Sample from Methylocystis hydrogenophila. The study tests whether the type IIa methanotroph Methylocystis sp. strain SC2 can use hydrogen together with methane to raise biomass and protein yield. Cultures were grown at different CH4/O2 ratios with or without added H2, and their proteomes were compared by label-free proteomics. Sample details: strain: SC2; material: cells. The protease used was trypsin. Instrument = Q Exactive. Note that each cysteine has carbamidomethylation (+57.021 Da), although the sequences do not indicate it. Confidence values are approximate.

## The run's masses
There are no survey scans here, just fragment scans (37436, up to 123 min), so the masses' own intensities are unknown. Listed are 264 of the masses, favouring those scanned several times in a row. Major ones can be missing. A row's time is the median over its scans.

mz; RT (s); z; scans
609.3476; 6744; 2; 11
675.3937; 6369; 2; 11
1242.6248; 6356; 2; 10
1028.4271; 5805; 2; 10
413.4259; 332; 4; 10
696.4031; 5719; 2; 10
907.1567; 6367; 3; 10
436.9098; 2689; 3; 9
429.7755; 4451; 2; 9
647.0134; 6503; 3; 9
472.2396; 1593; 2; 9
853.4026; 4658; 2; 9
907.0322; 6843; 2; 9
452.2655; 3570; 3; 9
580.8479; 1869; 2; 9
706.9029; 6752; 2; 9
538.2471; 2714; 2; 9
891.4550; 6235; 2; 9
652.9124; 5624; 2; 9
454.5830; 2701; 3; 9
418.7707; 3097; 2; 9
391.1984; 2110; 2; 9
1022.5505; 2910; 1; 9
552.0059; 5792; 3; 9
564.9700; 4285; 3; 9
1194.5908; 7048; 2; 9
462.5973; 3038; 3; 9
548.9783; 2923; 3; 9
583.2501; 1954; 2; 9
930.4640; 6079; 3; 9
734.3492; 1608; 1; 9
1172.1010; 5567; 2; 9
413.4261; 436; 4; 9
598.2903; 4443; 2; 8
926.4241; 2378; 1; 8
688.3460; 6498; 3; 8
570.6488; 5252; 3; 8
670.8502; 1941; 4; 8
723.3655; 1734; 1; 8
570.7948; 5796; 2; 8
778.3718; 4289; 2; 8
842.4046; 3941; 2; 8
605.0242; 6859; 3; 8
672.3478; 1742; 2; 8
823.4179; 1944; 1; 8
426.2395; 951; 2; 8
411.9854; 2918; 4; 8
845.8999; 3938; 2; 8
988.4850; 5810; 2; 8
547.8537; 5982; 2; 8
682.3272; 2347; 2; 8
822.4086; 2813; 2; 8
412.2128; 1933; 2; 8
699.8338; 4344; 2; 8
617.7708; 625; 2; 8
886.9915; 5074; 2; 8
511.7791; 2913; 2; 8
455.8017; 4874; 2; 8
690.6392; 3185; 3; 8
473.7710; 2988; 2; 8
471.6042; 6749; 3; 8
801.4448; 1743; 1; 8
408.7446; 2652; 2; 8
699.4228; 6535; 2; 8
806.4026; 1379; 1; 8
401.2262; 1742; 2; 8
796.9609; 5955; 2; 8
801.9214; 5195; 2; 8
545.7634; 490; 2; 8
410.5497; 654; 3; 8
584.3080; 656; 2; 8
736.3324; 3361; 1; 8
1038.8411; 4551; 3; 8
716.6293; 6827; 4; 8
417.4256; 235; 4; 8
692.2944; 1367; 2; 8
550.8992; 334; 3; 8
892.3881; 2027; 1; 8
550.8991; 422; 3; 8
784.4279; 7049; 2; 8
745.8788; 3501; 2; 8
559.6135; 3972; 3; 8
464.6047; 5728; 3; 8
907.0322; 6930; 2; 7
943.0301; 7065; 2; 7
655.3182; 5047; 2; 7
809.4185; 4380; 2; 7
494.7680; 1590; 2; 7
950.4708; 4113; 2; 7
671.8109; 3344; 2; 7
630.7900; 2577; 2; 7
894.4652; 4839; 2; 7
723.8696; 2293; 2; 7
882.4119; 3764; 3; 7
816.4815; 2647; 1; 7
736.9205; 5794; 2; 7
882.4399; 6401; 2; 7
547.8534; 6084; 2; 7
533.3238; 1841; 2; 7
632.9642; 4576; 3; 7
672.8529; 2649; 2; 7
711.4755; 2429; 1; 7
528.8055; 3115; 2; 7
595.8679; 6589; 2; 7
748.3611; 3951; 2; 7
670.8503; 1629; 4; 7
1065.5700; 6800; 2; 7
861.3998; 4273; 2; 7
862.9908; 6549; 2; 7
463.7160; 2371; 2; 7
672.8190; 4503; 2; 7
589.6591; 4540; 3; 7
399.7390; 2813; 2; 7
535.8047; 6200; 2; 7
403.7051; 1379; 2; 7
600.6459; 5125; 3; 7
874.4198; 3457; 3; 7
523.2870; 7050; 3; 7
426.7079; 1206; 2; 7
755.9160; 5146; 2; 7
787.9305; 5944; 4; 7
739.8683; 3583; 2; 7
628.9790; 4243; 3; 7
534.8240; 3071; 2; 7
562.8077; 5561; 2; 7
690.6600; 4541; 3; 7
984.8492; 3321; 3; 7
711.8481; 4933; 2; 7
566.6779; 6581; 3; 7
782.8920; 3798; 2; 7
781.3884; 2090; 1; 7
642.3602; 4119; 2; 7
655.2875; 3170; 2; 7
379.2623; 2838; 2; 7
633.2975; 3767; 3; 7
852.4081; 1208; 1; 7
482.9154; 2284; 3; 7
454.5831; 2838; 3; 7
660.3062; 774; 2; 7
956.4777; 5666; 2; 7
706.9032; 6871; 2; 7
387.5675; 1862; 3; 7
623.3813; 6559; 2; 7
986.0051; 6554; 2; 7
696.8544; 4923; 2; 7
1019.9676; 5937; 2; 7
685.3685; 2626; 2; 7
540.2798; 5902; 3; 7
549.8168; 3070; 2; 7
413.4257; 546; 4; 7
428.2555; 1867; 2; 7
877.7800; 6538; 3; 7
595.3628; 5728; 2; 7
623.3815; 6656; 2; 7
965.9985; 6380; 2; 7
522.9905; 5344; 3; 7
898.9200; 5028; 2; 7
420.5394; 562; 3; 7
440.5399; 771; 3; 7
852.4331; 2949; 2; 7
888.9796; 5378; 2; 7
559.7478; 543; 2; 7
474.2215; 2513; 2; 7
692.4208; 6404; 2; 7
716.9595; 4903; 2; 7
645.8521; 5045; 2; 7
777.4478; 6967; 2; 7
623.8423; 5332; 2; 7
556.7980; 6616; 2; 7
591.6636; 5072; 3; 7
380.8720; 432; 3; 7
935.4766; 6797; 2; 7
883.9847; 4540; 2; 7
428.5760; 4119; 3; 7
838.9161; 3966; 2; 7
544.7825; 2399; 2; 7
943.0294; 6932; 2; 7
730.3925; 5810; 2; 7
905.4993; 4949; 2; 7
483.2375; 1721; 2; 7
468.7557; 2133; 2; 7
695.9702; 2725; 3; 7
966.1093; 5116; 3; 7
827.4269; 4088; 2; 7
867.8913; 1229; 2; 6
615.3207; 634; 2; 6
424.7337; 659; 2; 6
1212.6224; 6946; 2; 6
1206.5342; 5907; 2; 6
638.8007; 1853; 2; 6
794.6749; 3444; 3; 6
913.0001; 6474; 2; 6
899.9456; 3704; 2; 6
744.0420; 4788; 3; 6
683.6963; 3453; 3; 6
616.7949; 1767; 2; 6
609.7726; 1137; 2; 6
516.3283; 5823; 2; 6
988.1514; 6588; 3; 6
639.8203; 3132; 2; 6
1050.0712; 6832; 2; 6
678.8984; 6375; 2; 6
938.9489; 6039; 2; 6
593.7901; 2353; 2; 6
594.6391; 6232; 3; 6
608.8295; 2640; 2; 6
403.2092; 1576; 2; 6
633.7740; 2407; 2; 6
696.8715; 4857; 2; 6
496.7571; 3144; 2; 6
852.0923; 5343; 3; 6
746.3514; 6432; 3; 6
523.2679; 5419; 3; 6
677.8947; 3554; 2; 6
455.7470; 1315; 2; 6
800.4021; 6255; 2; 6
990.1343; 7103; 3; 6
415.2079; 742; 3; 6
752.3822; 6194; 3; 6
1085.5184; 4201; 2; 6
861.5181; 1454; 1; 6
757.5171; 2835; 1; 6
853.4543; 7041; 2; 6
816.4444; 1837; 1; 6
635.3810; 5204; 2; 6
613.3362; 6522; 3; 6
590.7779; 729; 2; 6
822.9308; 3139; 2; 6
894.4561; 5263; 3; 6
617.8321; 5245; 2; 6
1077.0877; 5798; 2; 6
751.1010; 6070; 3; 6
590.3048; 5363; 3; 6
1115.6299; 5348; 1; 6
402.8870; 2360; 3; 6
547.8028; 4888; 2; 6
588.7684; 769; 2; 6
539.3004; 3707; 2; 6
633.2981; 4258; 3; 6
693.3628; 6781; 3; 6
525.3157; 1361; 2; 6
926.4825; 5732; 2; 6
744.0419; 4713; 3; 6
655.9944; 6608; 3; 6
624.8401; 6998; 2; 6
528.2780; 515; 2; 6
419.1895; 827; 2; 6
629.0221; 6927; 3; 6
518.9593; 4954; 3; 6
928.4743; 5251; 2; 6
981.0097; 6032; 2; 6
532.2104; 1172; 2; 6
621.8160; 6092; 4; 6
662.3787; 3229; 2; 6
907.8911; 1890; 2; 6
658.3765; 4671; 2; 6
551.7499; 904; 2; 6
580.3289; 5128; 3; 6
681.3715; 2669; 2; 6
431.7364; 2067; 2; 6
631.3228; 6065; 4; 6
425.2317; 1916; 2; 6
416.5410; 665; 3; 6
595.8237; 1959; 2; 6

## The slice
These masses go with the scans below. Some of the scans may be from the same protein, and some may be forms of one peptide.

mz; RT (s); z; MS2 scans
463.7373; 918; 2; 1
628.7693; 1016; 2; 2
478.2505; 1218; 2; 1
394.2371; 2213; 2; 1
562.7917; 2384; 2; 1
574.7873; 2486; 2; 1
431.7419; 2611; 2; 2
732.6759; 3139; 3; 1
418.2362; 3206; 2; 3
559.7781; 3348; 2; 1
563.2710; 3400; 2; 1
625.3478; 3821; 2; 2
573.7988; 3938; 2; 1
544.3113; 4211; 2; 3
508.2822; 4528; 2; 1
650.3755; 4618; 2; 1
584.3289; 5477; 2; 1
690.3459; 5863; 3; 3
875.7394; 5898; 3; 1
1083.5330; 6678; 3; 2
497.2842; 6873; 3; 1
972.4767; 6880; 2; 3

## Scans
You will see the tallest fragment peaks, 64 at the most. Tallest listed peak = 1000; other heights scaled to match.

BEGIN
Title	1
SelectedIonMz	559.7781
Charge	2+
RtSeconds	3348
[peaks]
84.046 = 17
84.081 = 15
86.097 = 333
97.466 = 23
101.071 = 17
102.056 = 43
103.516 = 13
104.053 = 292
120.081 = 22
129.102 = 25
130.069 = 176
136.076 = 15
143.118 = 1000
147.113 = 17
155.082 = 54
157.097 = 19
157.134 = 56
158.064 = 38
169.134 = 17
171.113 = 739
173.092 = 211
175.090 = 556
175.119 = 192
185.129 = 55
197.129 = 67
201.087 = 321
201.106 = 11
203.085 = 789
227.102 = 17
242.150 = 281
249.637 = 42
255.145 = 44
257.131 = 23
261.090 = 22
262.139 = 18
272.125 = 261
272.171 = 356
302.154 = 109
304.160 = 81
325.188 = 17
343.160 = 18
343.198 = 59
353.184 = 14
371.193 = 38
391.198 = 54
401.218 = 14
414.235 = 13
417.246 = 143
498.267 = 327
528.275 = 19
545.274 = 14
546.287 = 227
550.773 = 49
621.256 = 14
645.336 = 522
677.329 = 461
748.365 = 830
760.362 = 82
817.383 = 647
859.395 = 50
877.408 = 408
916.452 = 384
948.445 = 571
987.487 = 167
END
Sequence: GLAEAMEIER
Match probability: 0.99
Also possible: none close
From: Alpha/beta hydrolase (F7D13_12550, A0ABX6EJB1, Methylocystis rosea)
Identified fragments:
ion	m/z
y1	175.119
y2	304.160
y3	417.246
y4	546.287
y5	677.329
y6	748.365
y7	877.408
y8	948.445
b2	171.113
b3	242.150
b4	371.193
y4-H2O	528.275
y7-H2O	859.395
b4-H2O	353.184
a2	143.118
a4	343.198
p-H2O++	550.773
internal LA-CO	157.134
internal AE-CO	173.092
internal AM-CO	175.090
internal LA	185.129
internal AE	201.087
internal AM	203.085
internal ME	261.090
internal AEA	272.125
Imm-E-H2O	84.046
Imm-L/I	86.097
Imm-E	102.056
Imm-M	104.053

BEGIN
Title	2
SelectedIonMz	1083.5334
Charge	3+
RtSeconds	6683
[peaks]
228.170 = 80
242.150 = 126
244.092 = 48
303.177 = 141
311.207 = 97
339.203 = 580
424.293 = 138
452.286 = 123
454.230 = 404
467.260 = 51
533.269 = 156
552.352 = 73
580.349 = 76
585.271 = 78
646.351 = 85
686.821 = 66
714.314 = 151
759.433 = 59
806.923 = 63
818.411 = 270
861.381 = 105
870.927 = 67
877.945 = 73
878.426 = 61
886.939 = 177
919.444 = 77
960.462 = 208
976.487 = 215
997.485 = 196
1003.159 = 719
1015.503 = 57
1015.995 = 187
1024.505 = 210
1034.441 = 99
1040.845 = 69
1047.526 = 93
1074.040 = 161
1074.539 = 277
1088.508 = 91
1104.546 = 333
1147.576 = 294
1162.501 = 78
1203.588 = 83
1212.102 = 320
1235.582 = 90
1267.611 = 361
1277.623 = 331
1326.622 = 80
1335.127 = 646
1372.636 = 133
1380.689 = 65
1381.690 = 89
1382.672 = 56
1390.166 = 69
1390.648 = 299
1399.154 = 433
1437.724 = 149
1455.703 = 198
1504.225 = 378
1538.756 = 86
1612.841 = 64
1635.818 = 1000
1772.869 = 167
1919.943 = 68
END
Sequence: AGLPLQDMEFVQFHPTGIYGAGCLITEGAR
Match probability: 0.99
Also possible: none close
From: Succinate dehydrogenase flavoprotein subunit (F7D13_03225, A0ABX6EER9, Methylocystis rosea)
Identified fragments:
ion	m/z
y3	303.177
y5	533.269
y6	646.351
y7	759.433
y9	976.487
y10	1047.526
y11	1104.546
y12	1267.611
y13	1380.689
y14	1437.724
y15	1538.756
y16	1635.818
y16++	818.411
y17	1772.869
y17++	886.939
y18	1919.943
y19++	1024.505
y20++	1074.040
y21++	1147.576
y22++	1212.102
y23++	1277.623
y24++	1335.127
y25++	1399.154
y26++	1455.703
y27++	1504.225
y27+++	1003.159
y28+++	1040.845
b3	242.150
b4	339.203
b5	452.286
b6	580.349
y17-NH3++	878.426
y19-H2O++	1015.503
y19-NH3++	1015.995
y22-NH3++	1203.588
y24-NH3++	1326.622
y25-H2O++	1390.166
y25-NH3++	1390.648
a4	311.207
a5	424.293
a6	552.352
internal QD	244.092
internal PLQD	454.230
internal PLQDM	585.271
internal PLQDME	714.314
y20++ 13C	1074.539
y13 13C	1381.690

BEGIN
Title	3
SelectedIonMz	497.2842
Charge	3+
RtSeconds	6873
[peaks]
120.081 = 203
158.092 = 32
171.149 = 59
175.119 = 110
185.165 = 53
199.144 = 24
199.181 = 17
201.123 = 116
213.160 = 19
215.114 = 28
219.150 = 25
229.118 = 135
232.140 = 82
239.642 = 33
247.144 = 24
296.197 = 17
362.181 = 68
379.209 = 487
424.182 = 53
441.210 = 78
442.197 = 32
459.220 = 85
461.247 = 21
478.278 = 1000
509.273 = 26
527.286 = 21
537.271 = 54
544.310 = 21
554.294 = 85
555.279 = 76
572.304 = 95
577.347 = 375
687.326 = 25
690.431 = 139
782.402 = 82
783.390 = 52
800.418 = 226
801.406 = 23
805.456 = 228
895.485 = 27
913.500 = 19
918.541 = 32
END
Sequence: LGSNSLIDLVVFGR
Match probability: 0.98
Also possible: none close
From: Succinate dehydrogenase flavoprotein subunit (F7D13_03225, A0ABX6EER9, Methylocystis rosea)
Identified fragments:
ion	m/z
y1	175.119
y2	232.140
y3	379.209
y4	478.278
y4++	239.642
y5	577.347
y6	690.431
y7	805.456
y8	918.541
b5	459.220
b6	572.304
b8	800.418
b9	913.500
y1-NH3	158.092
y2-NH3	215.114
y3-NH3	362.181
y4-NH3	461.247
b5-H2O	441.210
b5-NH3	442.197
b6-H2O	554.294
b6-NH3	555.279
b8-H2O	782.402
b8-NH3	783.390
b9-H2O	895.485
a6	544.310
internal VV-CO	171.149
internal LV-CO	185.165
internal VV	199.144
internal SL	201.123
internal LV	213.160
internal VF-CO	219.150
internal ID	229.118
internal VF	247.144
Imm-F	120.081

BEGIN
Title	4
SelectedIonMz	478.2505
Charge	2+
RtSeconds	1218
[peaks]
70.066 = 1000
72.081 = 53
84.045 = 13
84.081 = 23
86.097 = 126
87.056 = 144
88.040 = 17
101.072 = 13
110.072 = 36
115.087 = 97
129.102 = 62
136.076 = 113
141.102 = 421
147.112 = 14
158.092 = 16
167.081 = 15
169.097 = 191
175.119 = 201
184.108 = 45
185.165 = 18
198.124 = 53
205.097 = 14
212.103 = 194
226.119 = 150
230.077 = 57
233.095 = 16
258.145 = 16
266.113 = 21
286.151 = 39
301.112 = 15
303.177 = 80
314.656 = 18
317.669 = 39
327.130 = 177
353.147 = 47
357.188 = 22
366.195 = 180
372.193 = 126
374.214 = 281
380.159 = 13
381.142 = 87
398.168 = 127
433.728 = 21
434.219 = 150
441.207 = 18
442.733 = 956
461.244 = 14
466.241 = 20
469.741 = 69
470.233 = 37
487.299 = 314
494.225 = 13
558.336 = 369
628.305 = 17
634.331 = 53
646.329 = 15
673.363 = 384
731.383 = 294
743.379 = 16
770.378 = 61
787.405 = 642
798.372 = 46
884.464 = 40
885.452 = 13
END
Sequence: APNDALAQR
Match probability: 0.99
Also possible: none close
From: OmpA family protein (F7D13_08610, A0ABX6EHC2, Methylocystis rosea)
Identified fragments:
ion	m/z
y1	175.119
y2	303.177
y3	374.214
y4	487.299
y5	558.336
y6	673.363
y7	787.405
y8	884.464
y8++	442.733
b2	169.097
b4	398.168
y1-NH3	158.092
y2-NH3	286.151
y3-NH3	357.188
y7-NH3	770.378
y8-H2O++	433.728
y8-NH3++	434.219
b3-NH3	266.113
b4-H2O	380.159
b4-NH3	381.142
a2	141.102
p-NH3++	469.741
internal PN-CO	184.108
internal PN	212.103
internal ND	230.077
internal NDA	301.112
internal PND	327.130
Imm-P	70.066
Imm-Q-NH3	84.045
Imm-L/I	86.097
Imm-N	87.056
Imm-D	88.040
Imm-Q	101.072

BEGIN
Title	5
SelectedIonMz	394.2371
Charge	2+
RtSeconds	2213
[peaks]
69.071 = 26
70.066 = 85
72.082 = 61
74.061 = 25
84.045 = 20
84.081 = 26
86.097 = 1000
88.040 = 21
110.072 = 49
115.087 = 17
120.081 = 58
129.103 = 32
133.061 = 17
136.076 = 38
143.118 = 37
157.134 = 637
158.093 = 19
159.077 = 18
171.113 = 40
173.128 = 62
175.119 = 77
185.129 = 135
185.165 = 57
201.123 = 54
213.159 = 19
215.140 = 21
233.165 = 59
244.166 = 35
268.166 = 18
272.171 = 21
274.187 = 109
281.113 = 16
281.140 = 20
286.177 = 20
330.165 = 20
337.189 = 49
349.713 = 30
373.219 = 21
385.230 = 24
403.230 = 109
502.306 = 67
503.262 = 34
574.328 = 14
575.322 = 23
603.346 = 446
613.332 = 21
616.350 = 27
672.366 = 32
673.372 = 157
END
Sequence: AITVEVR
Match probability: 0.95
Also possible: none close
From: Succinate dehydrogenase flavoprotein subunit (F7D13_03225, A0ABX6EER9, Methylocystis rosea)
Identified fragments:
ion	m/z
y1	175.119
y2	274.187
y3	403.230
y5	603.346
b2	185.129
b3	286.177
y1-NH3	158.093
y6-H2O++	349.713
b3-H2O	268.166
a2	157.134
p-H2O++	385.230
internal TV-CO	173.128
internal TV	201.123
internal IT	215.140
internal TVE	330.165
Imm-V	72.082
Imm-T	74.061
Imm-E-H2O	84.045
Imm-L/I	86.097

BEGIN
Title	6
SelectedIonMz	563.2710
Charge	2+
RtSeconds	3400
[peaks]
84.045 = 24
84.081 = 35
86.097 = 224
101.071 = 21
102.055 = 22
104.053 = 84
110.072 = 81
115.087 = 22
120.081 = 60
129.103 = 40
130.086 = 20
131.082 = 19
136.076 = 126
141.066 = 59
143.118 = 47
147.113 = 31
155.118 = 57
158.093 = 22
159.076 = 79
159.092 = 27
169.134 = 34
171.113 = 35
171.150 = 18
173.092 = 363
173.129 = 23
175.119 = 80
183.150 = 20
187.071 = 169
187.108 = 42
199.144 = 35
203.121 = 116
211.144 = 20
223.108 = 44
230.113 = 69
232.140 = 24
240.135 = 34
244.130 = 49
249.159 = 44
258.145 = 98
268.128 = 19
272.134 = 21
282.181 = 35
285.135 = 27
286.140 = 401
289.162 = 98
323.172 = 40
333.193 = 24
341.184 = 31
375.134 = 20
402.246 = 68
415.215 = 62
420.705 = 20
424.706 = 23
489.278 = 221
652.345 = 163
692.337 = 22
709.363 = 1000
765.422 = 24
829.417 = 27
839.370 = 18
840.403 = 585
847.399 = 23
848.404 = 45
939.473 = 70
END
Sequence: ADVMGYSLGGR
Match probability: 0.99
Also possible: none close
From: Alpha/beta hydrolase (F7D13_12550, A0ABX6EJB1, Methylocystis rosea)
Identified fragments:
ion	m/z
y1	175.119
y2	232.140
y3	289.162
y4	402.246
y5	489.278
y6	652.345
y7	709.363
y8	840.403
y8++	420.705
y9	939.473
b2	187.071
b3	286.140
y1-NH3	158.093
y3-NH3	272.134
y7-NH3	692.337
b3-H2O	268.128
a2	159.076
a3	258.145
internal LG-CO	143.118
internal LG	171.113
Imm-L/I	86.097
Imm-M	104.053
Imm-Y	136.076

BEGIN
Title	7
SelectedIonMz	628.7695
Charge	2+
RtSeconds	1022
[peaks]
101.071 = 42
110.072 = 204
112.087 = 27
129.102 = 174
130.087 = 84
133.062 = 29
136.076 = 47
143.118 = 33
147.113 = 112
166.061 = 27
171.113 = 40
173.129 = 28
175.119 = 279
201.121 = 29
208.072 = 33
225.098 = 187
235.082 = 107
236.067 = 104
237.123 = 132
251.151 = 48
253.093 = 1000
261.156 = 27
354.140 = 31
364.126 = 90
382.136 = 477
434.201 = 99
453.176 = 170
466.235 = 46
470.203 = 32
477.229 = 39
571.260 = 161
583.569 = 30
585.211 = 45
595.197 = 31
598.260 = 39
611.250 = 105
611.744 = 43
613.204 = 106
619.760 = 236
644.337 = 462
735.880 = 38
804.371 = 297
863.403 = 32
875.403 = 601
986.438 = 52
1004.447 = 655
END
Sequence: unassigned

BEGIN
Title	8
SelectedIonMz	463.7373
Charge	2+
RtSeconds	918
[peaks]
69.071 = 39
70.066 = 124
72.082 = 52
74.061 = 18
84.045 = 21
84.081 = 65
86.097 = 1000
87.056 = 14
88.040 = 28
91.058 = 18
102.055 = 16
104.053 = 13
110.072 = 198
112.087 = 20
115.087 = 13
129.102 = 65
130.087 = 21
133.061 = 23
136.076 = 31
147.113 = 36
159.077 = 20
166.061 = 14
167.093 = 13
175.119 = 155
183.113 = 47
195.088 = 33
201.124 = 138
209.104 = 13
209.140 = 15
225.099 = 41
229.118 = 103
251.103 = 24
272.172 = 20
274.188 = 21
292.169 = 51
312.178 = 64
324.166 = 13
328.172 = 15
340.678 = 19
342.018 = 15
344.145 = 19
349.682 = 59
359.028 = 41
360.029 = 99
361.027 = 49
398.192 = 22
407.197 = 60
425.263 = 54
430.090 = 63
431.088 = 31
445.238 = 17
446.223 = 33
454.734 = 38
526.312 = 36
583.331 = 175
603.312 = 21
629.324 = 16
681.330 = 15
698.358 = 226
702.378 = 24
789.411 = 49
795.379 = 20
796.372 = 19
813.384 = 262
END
Sequence: IDDGTIHR
Match probability: 0.60
Also possible: LDDGTIHR, 0.35
The I/L forms fit the peaks equally well.
From: Succinate dehydrogenase flavoprotein subunit (F7D13_03225, A0ABX6EER9, Methylocystis rosea)
Identified fragments, assuming the first:
ion	m/z
y1	175.119
y2	312.178
y3	425.263
y4	526.312
y5	583.331
y5++	292.169
y6	698.358
y6++	349.682
y7	813.384
y7++	407.197
b2	229.118
b3	344.145
y6-NH3	681.330
y6-H2O++	340.678
y7-H2O	795.379
y7-H2O++	398.192
a2	201.124
p-H2O++	454.734
internal GT	159.077
Imm-T	74.061
Imm-L/I	86.097
Imm-D	88.040
Imm-H	110.072
Imm-R-NH3	112.087

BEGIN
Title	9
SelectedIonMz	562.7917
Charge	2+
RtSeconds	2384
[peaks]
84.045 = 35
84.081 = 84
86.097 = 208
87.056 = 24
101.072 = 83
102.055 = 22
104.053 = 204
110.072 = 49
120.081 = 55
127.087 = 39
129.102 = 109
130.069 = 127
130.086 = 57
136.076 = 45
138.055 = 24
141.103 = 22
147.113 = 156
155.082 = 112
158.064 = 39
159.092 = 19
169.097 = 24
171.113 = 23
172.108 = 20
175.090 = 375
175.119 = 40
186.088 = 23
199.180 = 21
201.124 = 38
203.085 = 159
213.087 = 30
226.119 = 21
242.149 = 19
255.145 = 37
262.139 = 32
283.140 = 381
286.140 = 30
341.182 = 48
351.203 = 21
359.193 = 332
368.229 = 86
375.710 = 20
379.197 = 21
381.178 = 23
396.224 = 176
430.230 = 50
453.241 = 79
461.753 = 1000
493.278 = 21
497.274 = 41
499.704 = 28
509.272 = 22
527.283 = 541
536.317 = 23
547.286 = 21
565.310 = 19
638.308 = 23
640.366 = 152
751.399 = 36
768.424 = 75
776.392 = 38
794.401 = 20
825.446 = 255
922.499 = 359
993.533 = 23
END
Sequence: MAPGQLPAPDK
Match probability: 0.99
Also possible: none close
From: DUF2628 domain-containing protein (F7D13_13755, A0ABX6EKY4, Methylocystis rosea)
Identified fragments:
ion	m/z
y1	147.113
y2	262.139
y3	359.193
y4	430.230
y5	527.283
y6	640.366
y7	768.424
y8	825.446
y9	922.499
y9++	461.753
y10	993.533
y10++	497.274
b2	203.085
y1-H2O	129.102
y1-NH3	130.086
y3-H2O	341.182
y5-H2O	509.272
y7-NH3	751.399
y7-H2O++	375.710
y9-NH3++	453.241
a2	175.090
internal PG-CO	127.087
internal AP-CO	141.103
internal PG	155.082
internal AP	169.097
internal GQ	186.088
internal PD	213.087
internal APG	226.119
internal QL	242.149
internal PGQ	283.140
internal PAPD	381.178
internal PGQL	396.224
internal PGQLP	493.278
Imm-Q-NH3	84.045
Imm-K-NH3	84.081
Imm-L/I	86.097
Imm-Q	101.072
Imm-M	104.053

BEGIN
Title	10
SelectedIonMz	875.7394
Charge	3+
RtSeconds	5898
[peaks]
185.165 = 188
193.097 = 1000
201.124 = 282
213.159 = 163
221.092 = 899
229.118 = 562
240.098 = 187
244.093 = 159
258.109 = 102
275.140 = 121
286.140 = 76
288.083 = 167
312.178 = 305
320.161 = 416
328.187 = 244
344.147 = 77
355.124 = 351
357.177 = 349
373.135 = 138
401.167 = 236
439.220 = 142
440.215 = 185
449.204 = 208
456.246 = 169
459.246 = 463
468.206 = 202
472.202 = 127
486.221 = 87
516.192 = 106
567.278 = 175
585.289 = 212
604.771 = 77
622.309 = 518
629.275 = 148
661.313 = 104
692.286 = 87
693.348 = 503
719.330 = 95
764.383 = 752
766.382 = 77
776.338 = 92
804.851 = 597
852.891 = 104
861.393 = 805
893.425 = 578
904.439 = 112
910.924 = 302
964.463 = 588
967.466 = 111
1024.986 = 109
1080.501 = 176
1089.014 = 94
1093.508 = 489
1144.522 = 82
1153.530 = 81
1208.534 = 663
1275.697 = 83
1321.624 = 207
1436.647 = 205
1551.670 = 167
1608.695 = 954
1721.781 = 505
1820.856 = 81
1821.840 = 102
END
Sequence: GYVEQDLVIGDDLDEAEAAYFHR
Match probability: 0.99
Also possible: none close
From: DUF2628 domain-containing protein (F7D13_13755, A0ABX6EKY4, Methylocystis rosea)
Identified fragments:
ion	m/z
y2	312.178
y3	459.246
y4	622.309
y5	693.348
y6	764.383
y7	893.425
y8	964.463
y9	1093.508
y10	1208.534
y10++	604.771
y11	1321.624
y11++	661.313
y12	1436.647
y13	1551.670
y13++	776.338
y14	1608.695
y14++	804.851
y15	1721.781
y15++	861.393
y16	1820.856
y16++	910.924
y17++	967.466
y18++	1024.986
y19++	1089.014
y20++	1153.530
b2	221.092
b3	320.161
b4	449.204
b6	692.286
b8	904.439
y19-NH3++	1080.501
y20-H2O++	1144.522
a2	193.097
internal LV-CO	185.165
internal VE-CO	201.124
internal LV	213.159
internal VE	229.118
internal EQ-H2O	240.098
internal QD	244.093
internal EQ	258.109
internal IGD	286.140
internal GDD	288.083
internal DLV	328.187
internal DDL	344.147
internal EQD-H2O	355.124
internal VEQ	357.177
internal EQD	373.135
internal IGDD	401.167
internal QDLV	456.246
internal VEQD	472.202
internal EQDL	486.221

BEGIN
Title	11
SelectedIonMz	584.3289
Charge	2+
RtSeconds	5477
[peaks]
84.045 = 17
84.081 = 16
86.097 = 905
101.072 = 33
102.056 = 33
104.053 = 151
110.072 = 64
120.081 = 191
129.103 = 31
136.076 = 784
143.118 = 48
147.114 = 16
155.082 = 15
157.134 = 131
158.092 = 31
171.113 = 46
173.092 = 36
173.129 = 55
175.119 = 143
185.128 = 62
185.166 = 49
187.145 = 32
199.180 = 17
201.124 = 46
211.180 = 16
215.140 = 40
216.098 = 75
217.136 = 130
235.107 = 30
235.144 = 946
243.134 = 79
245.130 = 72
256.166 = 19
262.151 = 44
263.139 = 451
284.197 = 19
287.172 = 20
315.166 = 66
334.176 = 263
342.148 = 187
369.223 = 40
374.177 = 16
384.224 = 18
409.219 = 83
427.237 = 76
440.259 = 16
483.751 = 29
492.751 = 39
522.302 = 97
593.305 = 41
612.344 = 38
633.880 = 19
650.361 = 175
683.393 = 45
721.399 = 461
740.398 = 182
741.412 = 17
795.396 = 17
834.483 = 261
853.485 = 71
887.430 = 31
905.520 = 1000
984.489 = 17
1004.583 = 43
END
Sequence: YVALAQLFSR
Match probability: 0.99
Also possible: none close
From: Peptidase M14 (F7D13_15905, A0ABX6EL18, Methylocystis rosea)
Identified fragments:
ion	m/z
y1	175.119
y2	262.151
y3	409.219
y4	522.302
y5	650.361
y6	721.399
y7	834.483
y8	905.520
y9	1004.583
b2	263.139
b3	334.176
y1-NH3	158.092
b2-H2O	245.130
a2	235.144
internal VA-CO	143.118
internal AL-CO	157.134
internal VA	171.113
internal AL	185.128
internal FS	235.107
internal ALA	256.166
internal VAL	284.197
internal ALAQ	384.224
Imm-Q-NH3	84.045
Imm-L/I	86.097
Imm-Q	101.072
Imm-F	120.081
Imm-Y	136.076

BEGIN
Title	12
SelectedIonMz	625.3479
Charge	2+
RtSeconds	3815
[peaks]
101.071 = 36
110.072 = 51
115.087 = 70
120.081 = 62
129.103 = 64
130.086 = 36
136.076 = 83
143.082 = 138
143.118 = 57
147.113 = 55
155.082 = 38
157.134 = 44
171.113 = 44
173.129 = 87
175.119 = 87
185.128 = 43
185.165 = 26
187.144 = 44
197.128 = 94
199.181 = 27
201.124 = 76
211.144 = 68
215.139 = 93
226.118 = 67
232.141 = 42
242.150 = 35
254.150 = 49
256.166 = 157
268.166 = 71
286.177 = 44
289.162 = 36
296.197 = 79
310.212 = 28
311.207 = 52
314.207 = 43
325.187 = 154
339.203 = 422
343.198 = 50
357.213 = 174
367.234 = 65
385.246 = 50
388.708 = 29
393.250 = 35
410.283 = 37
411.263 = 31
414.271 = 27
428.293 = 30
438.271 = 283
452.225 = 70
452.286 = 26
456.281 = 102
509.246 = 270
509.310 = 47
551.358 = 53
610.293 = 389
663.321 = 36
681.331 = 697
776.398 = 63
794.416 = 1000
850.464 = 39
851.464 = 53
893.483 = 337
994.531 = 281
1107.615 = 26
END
Sequence: AALTVLATGGYGR
Match probability: 0.99
Also possible: none close
From: Succinate dehydrogenase flavoprotein subunit (F7D13_03225, A0ABX6EER9, Methylocystis rosea)
Identified fragments:
ion	m/z
y1	175.119
y2	232.141
y4	452.225
y5	509.246
y6	610.293
y7	681.331
y8	794.416
y9	893.483
y10	994.531
y11	1107.615
b2	143.082
b3	256.166
b4	357.213
b5	456.281
y7-H2O	663.321
y8-H2O	776.398
y8-H2O++	388.708
b4-H2O	339.203
b5-H2O	438.271
b6-H2O	551.358
a2	115.087
internal AL-CO	157.134
internal TV-CO	173.129
internal AL	185.128
internal LT-CO	187.144
internal LT-H2O	197.128
internal TV	201.124
internal LT	215.139
internal ALT-H2O	268.166
internal ALT	286.177
internal LTV-H2O	296.197
internal LTV	314.207
internal LATG	343.198
internal ALTV	385.246
Imm-Y	136.076

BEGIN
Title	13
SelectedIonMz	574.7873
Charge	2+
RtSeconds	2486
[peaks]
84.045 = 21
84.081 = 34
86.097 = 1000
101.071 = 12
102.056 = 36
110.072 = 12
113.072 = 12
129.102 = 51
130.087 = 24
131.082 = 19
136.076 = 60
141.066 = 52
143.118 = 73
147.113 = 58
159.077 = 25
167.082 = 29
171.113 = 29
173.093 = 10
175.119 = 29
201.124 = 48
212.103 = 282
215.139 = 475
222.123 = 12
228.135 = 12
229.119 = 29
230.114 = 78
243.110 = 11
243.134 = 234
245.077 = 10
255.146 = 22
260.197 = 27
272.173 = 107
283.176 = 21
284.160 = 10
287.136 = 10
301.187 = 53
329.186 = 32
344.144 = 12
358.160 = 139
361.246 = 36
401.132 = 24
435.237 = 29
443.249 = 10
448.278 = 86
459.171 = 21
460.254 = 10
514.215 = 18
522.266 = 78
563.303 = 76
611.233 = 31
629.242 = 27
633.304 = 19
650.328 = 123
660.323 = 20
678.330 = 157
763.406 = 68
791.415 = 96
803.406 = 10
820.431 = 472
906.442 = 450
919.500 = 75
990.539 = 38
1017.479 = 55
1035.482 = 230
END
Sequence: IEDIDDSTLK
Match probability: 0.99
Also possible: none close
From: Alpha/beta hydrolase (F7D13_12550, A0ABX6EJB1, Methylocystis rosea)
Identified fragments:
ion	m/z
y1	147.113
y2	260.197
y3	361.246
y4	448.278
y5	563.303
y6	678.330
y7	791.415
y8	906.442
y9	1035.482
b2	243.134
b3	358.160
y1-H2O	129.102
y1-NH3	130.087
y6-H2O	660.323
y9-H2O	1017.479
a2	215.139
internal DI-CO	201.124
internal DI	229.119
internal ED	245.077
internal DID	344.144
internal DIDD	459.171
Imm-E-H2O	84.045
Imm-K-NH3	84.081
Imm-L/I	86.097
Imm-E	102.056
Probably co-isolated: GTAVGLQSYPR/2 at m/z 574.81, with b2 159.077, y1 175.119, b3 230.114, y2 272.173, y3 435.237, y4 522.266, y5 650.328, y6 763.406, y7 820.431, y8 919.500, y9 990.539

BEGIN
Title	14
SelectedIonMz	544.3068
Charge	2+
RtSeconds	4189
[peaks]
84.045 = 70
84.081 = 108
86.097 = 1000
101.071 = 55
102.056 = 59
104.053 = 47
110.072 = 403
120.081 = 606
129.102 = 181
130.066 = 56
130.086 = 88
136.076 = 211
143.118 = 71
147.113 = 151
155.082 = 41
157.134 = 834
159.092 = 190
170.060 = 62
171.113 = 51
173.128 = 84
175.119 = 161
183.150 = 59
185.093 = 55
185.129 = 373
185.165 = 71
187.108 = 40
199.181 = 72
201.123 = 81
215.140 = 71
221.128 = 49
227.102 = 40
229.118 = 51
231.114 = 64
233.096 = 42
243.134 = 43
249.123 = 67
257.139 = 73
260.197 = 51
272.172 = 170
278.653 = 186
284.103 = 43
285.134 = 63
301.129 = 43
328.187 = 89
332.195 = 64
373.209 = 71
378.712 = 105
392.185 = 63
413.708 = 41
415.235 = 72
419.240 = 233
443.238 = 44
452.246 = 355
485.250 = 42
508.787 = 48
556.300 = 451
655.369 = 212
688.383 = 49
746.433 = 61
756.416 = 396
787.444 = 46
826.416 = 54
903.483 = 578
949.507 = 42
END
Sequence: AIFTVHFPR
Match probability: 0.99
Also possible: none close
From: DUF2628 domain-containing protein (F7D13_13755, A0ABX6EKY4, Methylocystis rosea)
Identified fragments:
ion	m/z
y1	175.119
y2	272.172
y3	419.240
y4	556.300
y4++	278.653
y5	655.369
y5++	328.187
y6	756.416
y6++	378.712
y7	903.483
y7++	452.246
y8++	508.787
b2	185.129
b3	332.195
y7-H2O++	443.238
b4-H2O	415.235
a2	157.134
internal TV-CO	173.128
internal TV	201.123
internal FT-CO	221.128
internal FT-H2O	231.114
internal FT	249.123
internal HF-CO	257.139
internal HF	285.134
internal FTVH	485.250
Imm-L/I	86.097
Imm-H	110.072
Imm-F	120.081

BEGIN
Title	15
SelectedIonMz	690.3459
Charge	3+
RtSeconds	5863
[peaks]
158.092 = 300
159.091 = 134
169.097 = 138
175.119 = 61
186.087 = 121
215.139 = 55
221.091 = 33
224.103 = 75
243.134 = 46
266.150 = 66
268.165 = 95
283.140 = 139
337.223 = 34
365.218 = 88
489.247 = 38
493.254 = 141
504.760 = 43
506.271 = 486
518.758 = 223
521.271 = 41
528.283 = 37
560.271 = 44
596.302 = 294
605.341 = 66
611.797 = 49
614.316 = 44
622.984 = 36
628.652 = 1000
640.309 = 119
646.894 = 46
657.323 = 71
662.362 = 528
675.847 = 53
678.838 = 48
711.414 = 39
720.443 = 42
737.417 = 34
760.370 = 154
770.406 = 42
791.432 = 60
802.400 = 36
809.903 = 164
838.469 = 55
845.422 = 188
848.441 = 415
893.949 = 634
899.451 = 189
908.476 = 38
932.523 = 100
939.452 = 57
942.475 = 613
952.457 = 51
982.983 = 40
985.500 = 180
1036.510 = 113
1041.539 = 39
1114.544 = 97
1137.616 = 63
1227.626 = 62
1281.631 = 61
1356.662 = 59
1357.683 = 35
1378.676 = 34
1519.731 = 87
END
Sequence: NAPPAVYELEHWGVPFSR
Match probability: 0.99
Also possible: none close
From: Succinate dehydrogenase flavoprotein subunit (F7D13_03225, A0ABX6EER9, Methylocystis rosea)
Identified fragments:
ion	m/z
y1	175.119
y4	506.271
y5	605.341
y6	662.362
y7	848.441
y8	985.500
y8++	493.254
y9	1114.544
y10	1227.626
y10++	614.316
y11	1356.662
y11++	678.838
y12	1519.731
y12++	760.370
y13++	809.903
y14++	845.422
y15++	893.949
y15+++	596.302
y16++	942.475
y16+++	628.652
b2	186.087
b3	283.140
y4-NH3	489.247
b17-NH3++	939.452
a2	158.092
internal AP	169.097
internal EL-CO	215.139
internal EL	243.134
internal APP	266.150
internal PAV	268.165
internal PPAV	365.218
internal PPAVY	528.283
internal PAVYE	560.271
internal PPAVYE	657.323
Imm-W	159.091

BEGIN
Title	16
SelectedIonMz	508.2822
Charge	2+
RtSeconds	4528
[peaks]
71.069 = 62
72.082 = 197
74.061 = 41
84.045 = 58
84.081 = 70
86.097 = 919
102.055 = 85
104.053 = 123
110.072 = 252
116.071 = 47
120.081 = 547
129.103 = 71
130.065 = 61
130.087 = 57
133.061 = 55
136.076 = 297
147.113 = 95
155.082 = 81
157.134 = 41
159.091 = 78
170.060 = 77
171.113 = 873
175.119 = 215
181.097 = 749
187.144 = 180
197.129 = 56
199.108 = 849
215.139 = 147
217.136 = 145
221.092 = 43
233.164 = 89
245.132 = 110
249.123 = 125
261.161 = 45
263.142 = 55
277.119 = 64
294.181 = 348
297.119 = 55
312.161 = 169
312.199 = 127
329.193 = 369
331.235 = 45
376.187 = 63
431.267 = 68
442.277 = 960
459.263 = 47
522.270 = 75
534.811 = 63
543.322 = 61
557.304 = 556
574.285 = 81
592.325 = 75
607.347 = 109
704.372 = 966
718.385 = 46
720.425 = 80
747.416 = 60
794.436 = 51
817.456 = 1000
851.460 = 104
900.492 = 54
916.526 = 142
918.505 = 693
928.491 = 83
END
Sequence: PTLFDLPGR
Match probability: 0.99
Also possible: none close
From: Peptidase M14 (F7D13_15905, A0ABX6EL18, Methylocystis rosea)
Identified fragments:
ion	m/z
y1	175.119
y3	329.193
y4	442.277
y5	557.304
y6	704.372
y7	817.456
y8	918.505
b2	199.108
b4	459.263
b5	574.285
y8-H2O	900.492
b2-H2O	181.097
b3-H2O	294.181
a2	171.113
a4	431.267
internal PG	155.082
internal TL-CO	187.144
internal TL-H2O	197.129
internal TL	215.139
internal LF-CO	233.164
internal LF	261.161
internal LFD	376.187
Imm-T	74.061
Imm-L/I	86.097
Imm-F	120.081

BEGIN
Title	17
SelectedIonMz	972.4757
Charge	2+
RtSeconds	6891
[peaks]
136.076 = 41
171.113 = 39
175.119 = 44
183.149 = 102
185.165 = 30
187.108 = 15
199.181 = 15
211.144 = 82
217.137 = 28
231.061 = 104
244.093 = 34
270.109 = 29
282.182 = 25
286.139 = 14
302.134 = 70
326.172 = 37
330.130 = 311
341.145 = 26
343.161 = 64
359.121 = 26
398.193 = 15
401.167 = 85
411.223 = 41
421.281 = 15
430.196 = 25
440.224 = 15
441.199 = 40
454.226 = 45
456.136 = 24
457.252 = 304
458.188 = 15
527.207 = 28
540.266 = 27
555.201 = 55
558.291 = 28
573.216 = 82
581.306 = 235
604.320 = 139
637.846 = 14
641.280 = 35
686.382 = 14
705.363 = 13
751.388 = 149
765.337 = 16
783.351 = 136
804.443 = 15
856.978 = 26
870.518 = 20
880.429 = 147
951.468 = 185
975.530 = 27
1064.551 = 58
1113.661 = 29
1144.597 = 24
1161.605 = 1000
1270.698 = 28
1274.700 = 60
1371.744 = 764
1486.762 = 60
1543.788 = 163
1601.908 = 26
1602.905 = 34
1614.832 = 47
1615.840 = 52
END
Sequence: DDVAGDPLPLAEFFPNAR
Match probability: 0.99
Also possible: none close
From: Alpha/beta hydrolase (F7D13_12550, A0ABX6EJB1, Methylocystis rosea)
Identified fragments:
ion	m/z
y1	175.119
y4	457.252
y5	604.320
y6	751.388
y7	880.429
y8	951.468
y9	1064.551
y10	1161.605
y10++	581.306
y11	1274.700
y11++	637.846
y12	1371.744
y13	1486.762
y14	1543.788
y15	1614.832
b2	231.061
b3	330.130
b4	401.167
b5	458.188
b6	573.216
b8	783.351
y4-NH3	440.224
b6-H2O	555.201
b8-H2O	765.337
a3	302.134
a5	430.196
internal VA	171.113
internal PL-CO	183.149
internal PL	211.144
internal AGD	244.093
internal GDP	270.109
internal PLA	282.182
internal DVA	286.139
internal DPL	326.172
internal AGDP	341.145
internal DVAG	343.161
internal PLAE	411.223
internal PLPL	421.281
internal PLAEF	558.291
internal PLAEFF	705.363
y15 13C	1615.840

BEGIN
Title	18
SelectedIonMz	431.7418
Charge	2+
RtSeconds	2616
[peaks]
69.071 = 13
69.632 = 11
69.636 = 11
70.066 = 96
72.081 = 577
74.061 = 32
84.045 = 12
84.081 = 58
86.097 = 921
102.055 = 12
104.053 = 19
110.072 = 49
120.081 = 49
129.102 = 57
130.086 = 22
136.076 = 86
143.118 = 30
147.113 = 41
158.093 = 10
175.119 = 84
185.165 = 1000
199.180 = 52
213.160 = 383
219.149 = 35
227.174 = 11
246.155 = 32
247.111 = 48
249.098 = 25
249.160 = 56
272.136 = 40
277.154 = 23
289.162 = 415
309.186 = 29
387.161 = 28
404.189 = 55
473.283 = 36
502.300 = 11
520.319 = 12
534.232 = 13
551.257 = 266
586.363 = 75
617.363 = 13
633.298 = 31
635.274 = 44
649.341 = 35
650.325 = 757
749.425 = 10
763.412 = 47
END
Sequence: VIVFDNR
Match probability: 0.99
Also possible: none close
From: Alpha/beta hydrolase (F7D13_12550, A0ABX6EJB1, Methylocystis rosea)
Identified fragments:
ion	m/z
y1	175.119
y2	289.162
y3	404.189
y4	551.257
y5	650.325
y6	763.412
b2	213.160
y1-NH3	158.093
y2-NH3	272.136
y3-NH3	387.161
y4-NH3	534.232
y5-NH3	633.298
a2	185.165
Imm-V	72.081
Imm-L/I	86.097
Imm-F	120.081

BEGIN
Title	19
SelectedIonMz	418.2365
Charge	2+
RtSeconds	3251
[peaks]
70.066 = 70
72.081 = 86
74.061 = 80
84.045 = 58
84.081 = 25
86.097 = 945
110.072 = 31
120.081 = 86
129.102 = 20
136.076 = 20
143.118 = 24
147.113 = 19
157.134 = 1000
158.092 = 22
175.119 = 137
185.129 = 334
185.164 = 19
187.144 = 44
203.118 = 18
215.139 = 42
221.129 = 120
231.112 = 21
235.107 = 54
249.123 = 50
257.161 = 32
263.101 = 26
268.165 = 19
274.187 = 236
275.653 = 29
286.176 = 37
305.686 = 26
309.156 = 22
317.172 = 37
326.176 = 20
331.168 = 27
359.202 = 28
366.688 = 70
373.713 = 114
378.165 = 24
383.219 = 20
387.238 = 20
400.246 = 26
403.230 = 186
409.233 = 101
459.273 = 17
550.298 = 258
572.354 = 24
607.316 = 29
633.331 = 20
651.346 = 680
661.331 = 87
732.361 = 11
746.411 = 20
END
Sequence: ALTFEVR
Match probability: 0.98
Also possible: none close
From: OmpA family protein (F7D13_08610, A0ABX6EHC2, Methylocystis rosea)
Identified fragments:
ion	m/z
y1	175.119
y2	274.187
y3	403.230
y4	550.298
y4++	275.653
y5	651.346
y5++	326.176
b2	185.129
b3	286.176
y1-NH3	158.092
y2-NH3	257.161
y5-H2O	633.331
y5-H2O++	317.172
y6-H2O++	373.713
b3-H2O	268.165
a2	157.134
p-H2O++	409.233
internal LT-CO	187.144
internal LT	215.139
internal TF-CO	221.129
internal TF-H2O	231.112
internal TF	249.123
internal TFE	378.165
Imm-V	72.081
Imm-T	74.061
Imm-E-H2O	84.045
Imm-L/I	86.097
Imm-F	120.081

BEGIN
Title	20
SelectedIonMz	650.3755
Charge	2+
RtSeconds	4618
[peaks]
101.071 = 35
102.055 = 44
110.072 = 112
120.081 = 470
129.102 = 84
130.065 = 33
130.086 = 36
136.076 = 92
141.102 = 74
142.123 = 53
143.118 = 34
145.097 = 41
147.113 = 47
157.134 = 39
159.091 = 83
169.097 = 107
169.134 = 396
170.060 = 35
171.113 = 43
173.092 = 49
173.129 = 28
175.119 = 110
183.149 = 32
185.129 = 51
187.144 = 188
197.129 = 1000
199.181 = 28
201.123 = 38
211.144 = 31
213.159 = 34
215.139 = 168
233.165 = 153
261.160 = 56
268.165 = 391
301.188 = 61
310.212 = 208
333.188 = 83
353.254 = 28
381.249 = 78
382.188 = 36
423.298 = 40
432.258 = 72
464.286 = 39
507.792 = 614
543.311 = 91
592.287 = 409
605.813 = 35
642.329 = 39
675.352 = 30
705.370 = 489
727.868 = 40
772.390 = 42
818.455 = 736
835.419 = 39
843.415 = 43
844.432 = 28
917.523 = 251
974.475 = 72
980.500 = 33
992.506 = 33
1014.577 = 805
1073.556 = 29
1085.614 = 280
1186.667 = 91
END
Sequence: ITAPVLICVGTR
Match probability: 0.99
Also possible: none close
From: Alpha/beta hydrolase (F7D13_12550, A0ABX6EJB1, Methylocystis rosea)
Identified fragments:
ion	m/z
y1	175.119
y3	333.188
y4	432.258
y5	592.287
y6	705.370
y7	818.455
y8	917.523
y9	1014.577
y9++	507.792
y10	1085.614
y10++	543.311
y11	1186.667
b2	215.139
b2-H2O	197.129
b3-H2O	268.165
b5-H2O	464.286
a2	187.144
internal AP-CO	141.102
internal TA-CO	145.097
internal AP	169.097
internal TA	173.092
internal VL	213.159
internal PVL	310.212
internal APVL	381.249
internal PVLI	423.298

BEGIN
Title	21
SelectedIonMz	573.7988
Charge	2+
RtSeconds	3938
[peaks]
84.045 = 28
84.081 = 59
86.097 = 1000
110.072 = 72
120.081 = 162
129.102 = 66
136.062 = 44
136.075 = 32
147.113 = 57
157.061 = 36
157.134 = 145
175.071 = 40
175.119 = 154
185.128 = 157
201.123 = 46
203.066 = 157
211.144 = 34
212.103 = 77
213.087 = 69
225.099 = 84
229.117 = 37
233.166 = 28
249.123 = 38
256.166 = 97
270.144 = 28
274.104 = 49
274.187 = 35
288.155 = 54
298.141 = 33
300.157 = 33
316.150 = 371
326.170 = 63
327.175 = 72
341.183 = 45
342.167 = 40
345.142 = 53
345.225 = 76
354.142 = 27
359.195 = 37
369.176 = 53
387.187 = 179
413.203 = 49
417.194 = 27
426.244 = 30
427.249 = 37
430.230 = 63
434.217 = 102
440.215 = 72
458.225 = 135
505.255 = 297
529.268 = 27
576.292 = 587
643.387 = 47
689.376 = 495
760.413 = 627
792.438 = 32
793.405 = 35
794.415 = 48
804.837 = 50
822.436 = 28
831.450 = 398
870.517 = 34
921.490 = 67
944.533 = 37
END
Sequence: SDLAALAACVR
Match probability: 0.99
Also possible: none close
From: Alpha/beta hydrolase (F7D13_12550, A0ABX6EJB1, Methylocystis rosea)
Identified fragments:
ion	m/z
y1	175.119
y2	274.187
y3	434.217
y4	505.255
y5	576.292
y6	689.376
y7	760.413
y8	831.450
y9	944.533
b2	203.066
b3	316.150
b4	387.187
b5	458.225
y3-NH3	417.194
b3-H2O	298.141
b4-H2O	369.176
b5-H2O	440.215
a2	175.071
a3	288.155
a4	359.195
a5	430.230
internal LA-CO	157.134
internal LA	185.128
internal DL-CO	201.123
internal DL	229.117
internal LAA	256.166
internal DLA	300.157
Imm-L/I	86.097

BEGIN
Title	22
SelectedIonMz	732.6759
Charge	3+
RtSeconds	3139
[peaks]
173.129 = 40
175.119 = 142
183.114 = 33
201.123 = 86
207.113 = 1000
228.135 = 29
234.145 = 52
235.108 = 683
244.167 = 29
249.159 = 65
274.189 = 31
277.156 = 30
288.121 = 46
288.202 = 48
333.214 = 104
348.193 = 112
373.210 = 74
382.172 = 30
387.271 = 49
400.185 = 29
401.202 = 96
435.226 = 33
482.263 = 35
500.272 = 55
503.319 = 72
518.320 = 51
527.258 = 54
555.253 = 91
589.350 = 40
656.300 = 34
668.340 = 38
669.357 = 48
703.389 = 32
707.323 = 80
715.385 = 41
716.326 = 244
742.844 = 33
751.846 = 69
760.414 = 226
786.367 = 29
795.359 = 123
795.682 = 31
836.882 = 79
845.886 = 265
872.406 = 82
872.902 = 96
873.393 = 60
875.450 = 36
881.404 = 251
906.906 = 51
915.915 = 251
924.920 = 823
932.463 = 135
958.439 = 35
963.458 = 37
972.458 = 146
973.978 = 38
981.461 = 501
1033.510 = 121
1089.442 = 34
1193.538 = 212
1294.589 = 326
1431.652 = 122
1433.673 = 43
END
Sequence: AYLSATSAHTCTGDGNAMVLR
Match probability: 0.99
Also possible: none close
From: Succinate dehydrogenase flavoprotein subunit (F7D13_03225, A0ABX6EER9, Methylocystis rosea)
Identified fragments:
ion	m/z
y1	175.119
y2	288.202
y3	387.271
y5	589.350
y6	703.389
y7	760.414
y9	932.463
y10	1033.510
y11	1193.538
y12	1294.589
y13	1431.652
y13++	716.326
y14++	751.846
y15++	795.359
y16++	845.886
y17++	881.404
y18++	924.920
y19++	981.461
b2	235.108
b3	348.193
b4	435.226
y13-H2O++	707.323
y14-H2O++	742.844
y16-H2O++	836.882
y17-H2O++	872.406
y18-H2O++	915.915
y19-H2O++	972.458
a2	207.113
internal LS-CO	173.129
internal LS-H2O	183.114
internal LS	201.123
internal YL-CO	249.159
internal YL	277.156
internal LSAT	373.210
y17-H2O++ 13C	872.902

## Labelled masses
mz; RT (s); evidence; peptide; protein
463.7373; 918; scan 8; IDDGTIHR (I or L uncertain); Succinate dehydrogenase flavoprotein subunit (A0ABX6EER9)
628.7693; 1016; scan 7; no label; -
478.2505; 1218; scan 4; APNDALAQR; OmpA family protein (A0ABX6EHC2)
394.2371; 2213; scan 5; AITVEVR; Succinate dehydrogenase flavoprotein subunit (A0ABX6EER9)
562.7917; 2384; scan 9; MAPGQLPAPDK; DUF2628 domain-containing protein (A0ABX6EKY4)
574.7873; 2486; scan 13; IEDIDDSTLK; Alpha/beta hydrolase (A0ABX6EJB1)
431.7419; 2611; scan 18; VIVFDNR; Alpha/beta hydrolase (A0ABX6EJB1)
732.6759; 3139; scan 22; AYLSATSAHTCTGDGNAMVLR; Succinate dehydrogenase flavoprotein subunit (A0ABX6EER9)
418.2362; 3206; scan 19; ALTFEVR; OmpA family protein (A0ABX6EHC2)
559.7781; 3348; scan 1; GLAEAMEIER; Alpha/beta hydrolase (A0ABX6EJB1)
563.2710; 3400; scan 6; ADVMGYSLGGR; Alpha/beta hydrolase (A0ABX6EJB1)
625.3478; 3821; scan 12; AALTVLATGGYGR; Succinate dehydrogenase flavoprotein subunit (A0ABX6EER9)
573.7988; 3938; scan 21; SDLAALAACVR; Alpha/beta hydrolase (A0ABX6EJB1)
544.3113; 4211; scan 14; AIFTVHFPR; DUF2628 domain-containing protein (A0ABX6EKY4)
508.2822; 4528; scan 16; PTLFDLPGR; Peptidase M14 (A0ABX6EL18)
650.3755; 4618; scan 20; ITAPVLICVGTR; Alpha/beta hydrolase (A0ABX6EJB1)
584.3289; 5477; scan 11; YVALAQLFSR; Peptidase M14 (A0ABX6EL18)
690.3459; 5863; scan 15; NAPPAVYELEHWGVPFSR; Succinate dehydrogenase flavoprotein subunit (A0ABX6EER9)
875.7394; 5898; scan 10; GYVEQDLVIGDDLDEAEAAYFHR; DUF2628 domain-containing protein (A0ABX6EKY4)
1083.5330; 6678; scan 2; AGLPLQDMEFVQFHPTGIYGAGCLITEGAR; Succinate dehydrogenase flavoprotein subunit (A0ABX6EER9)
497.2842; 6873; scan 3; LGSNSLIDLVVFGR; Succinate dehydrogenase flavoprotein subunit (A0ABX6EER9)
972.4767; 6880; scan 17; DDVAGDPLPLAEFFPNAR; Alpha/beta hydrolase (A0ABX6EJB1)

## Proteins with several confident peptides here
- Scans 1, 6, 13, 17, 18, 20 and 21: 7 peptides of Alpha/beta hydrolase (F7D13_12550, A0ABX6EJB1, Methylocystis rosea). These scans cover residues 57-63, 98-108, 142-161, 172-182 and 196-225 of its 255 residues.
- Scans 2, 3, 5, 8, 12, 15 and 22: 7 peptides of Succinate dehydrogenase flavoprotein subunit (F7D13_03225, A0ABX6EER9, Methylocystis rosea). These scans cover residues 107-124, 202-209, 212-275, 309-315 and 416-429 of its 610 residues.
- Scans 4 and 19: 2 peptides of OmpA family protein (F7D13_08610, A0ABX6EHC2, Methylocystis rosea). These scans cover residues 236-244 and 277-283 of its 283 residues.
- Scans 9, 10 and 14: 3 peptides of DUF2628 domain-containing protein (F7D13_13755, A0ABX6EKY4, Methylocystis rosea). These scans cover residues 2-21 and 101-123 of its 140 residues.
- Scans 11 and 16: 2 peptides of Peptidase M14 (F7D13_15905, A0ABX6EL18, Methylocystis rosea). These scans cover residues 35-43 and 160-169 of its 355 residues.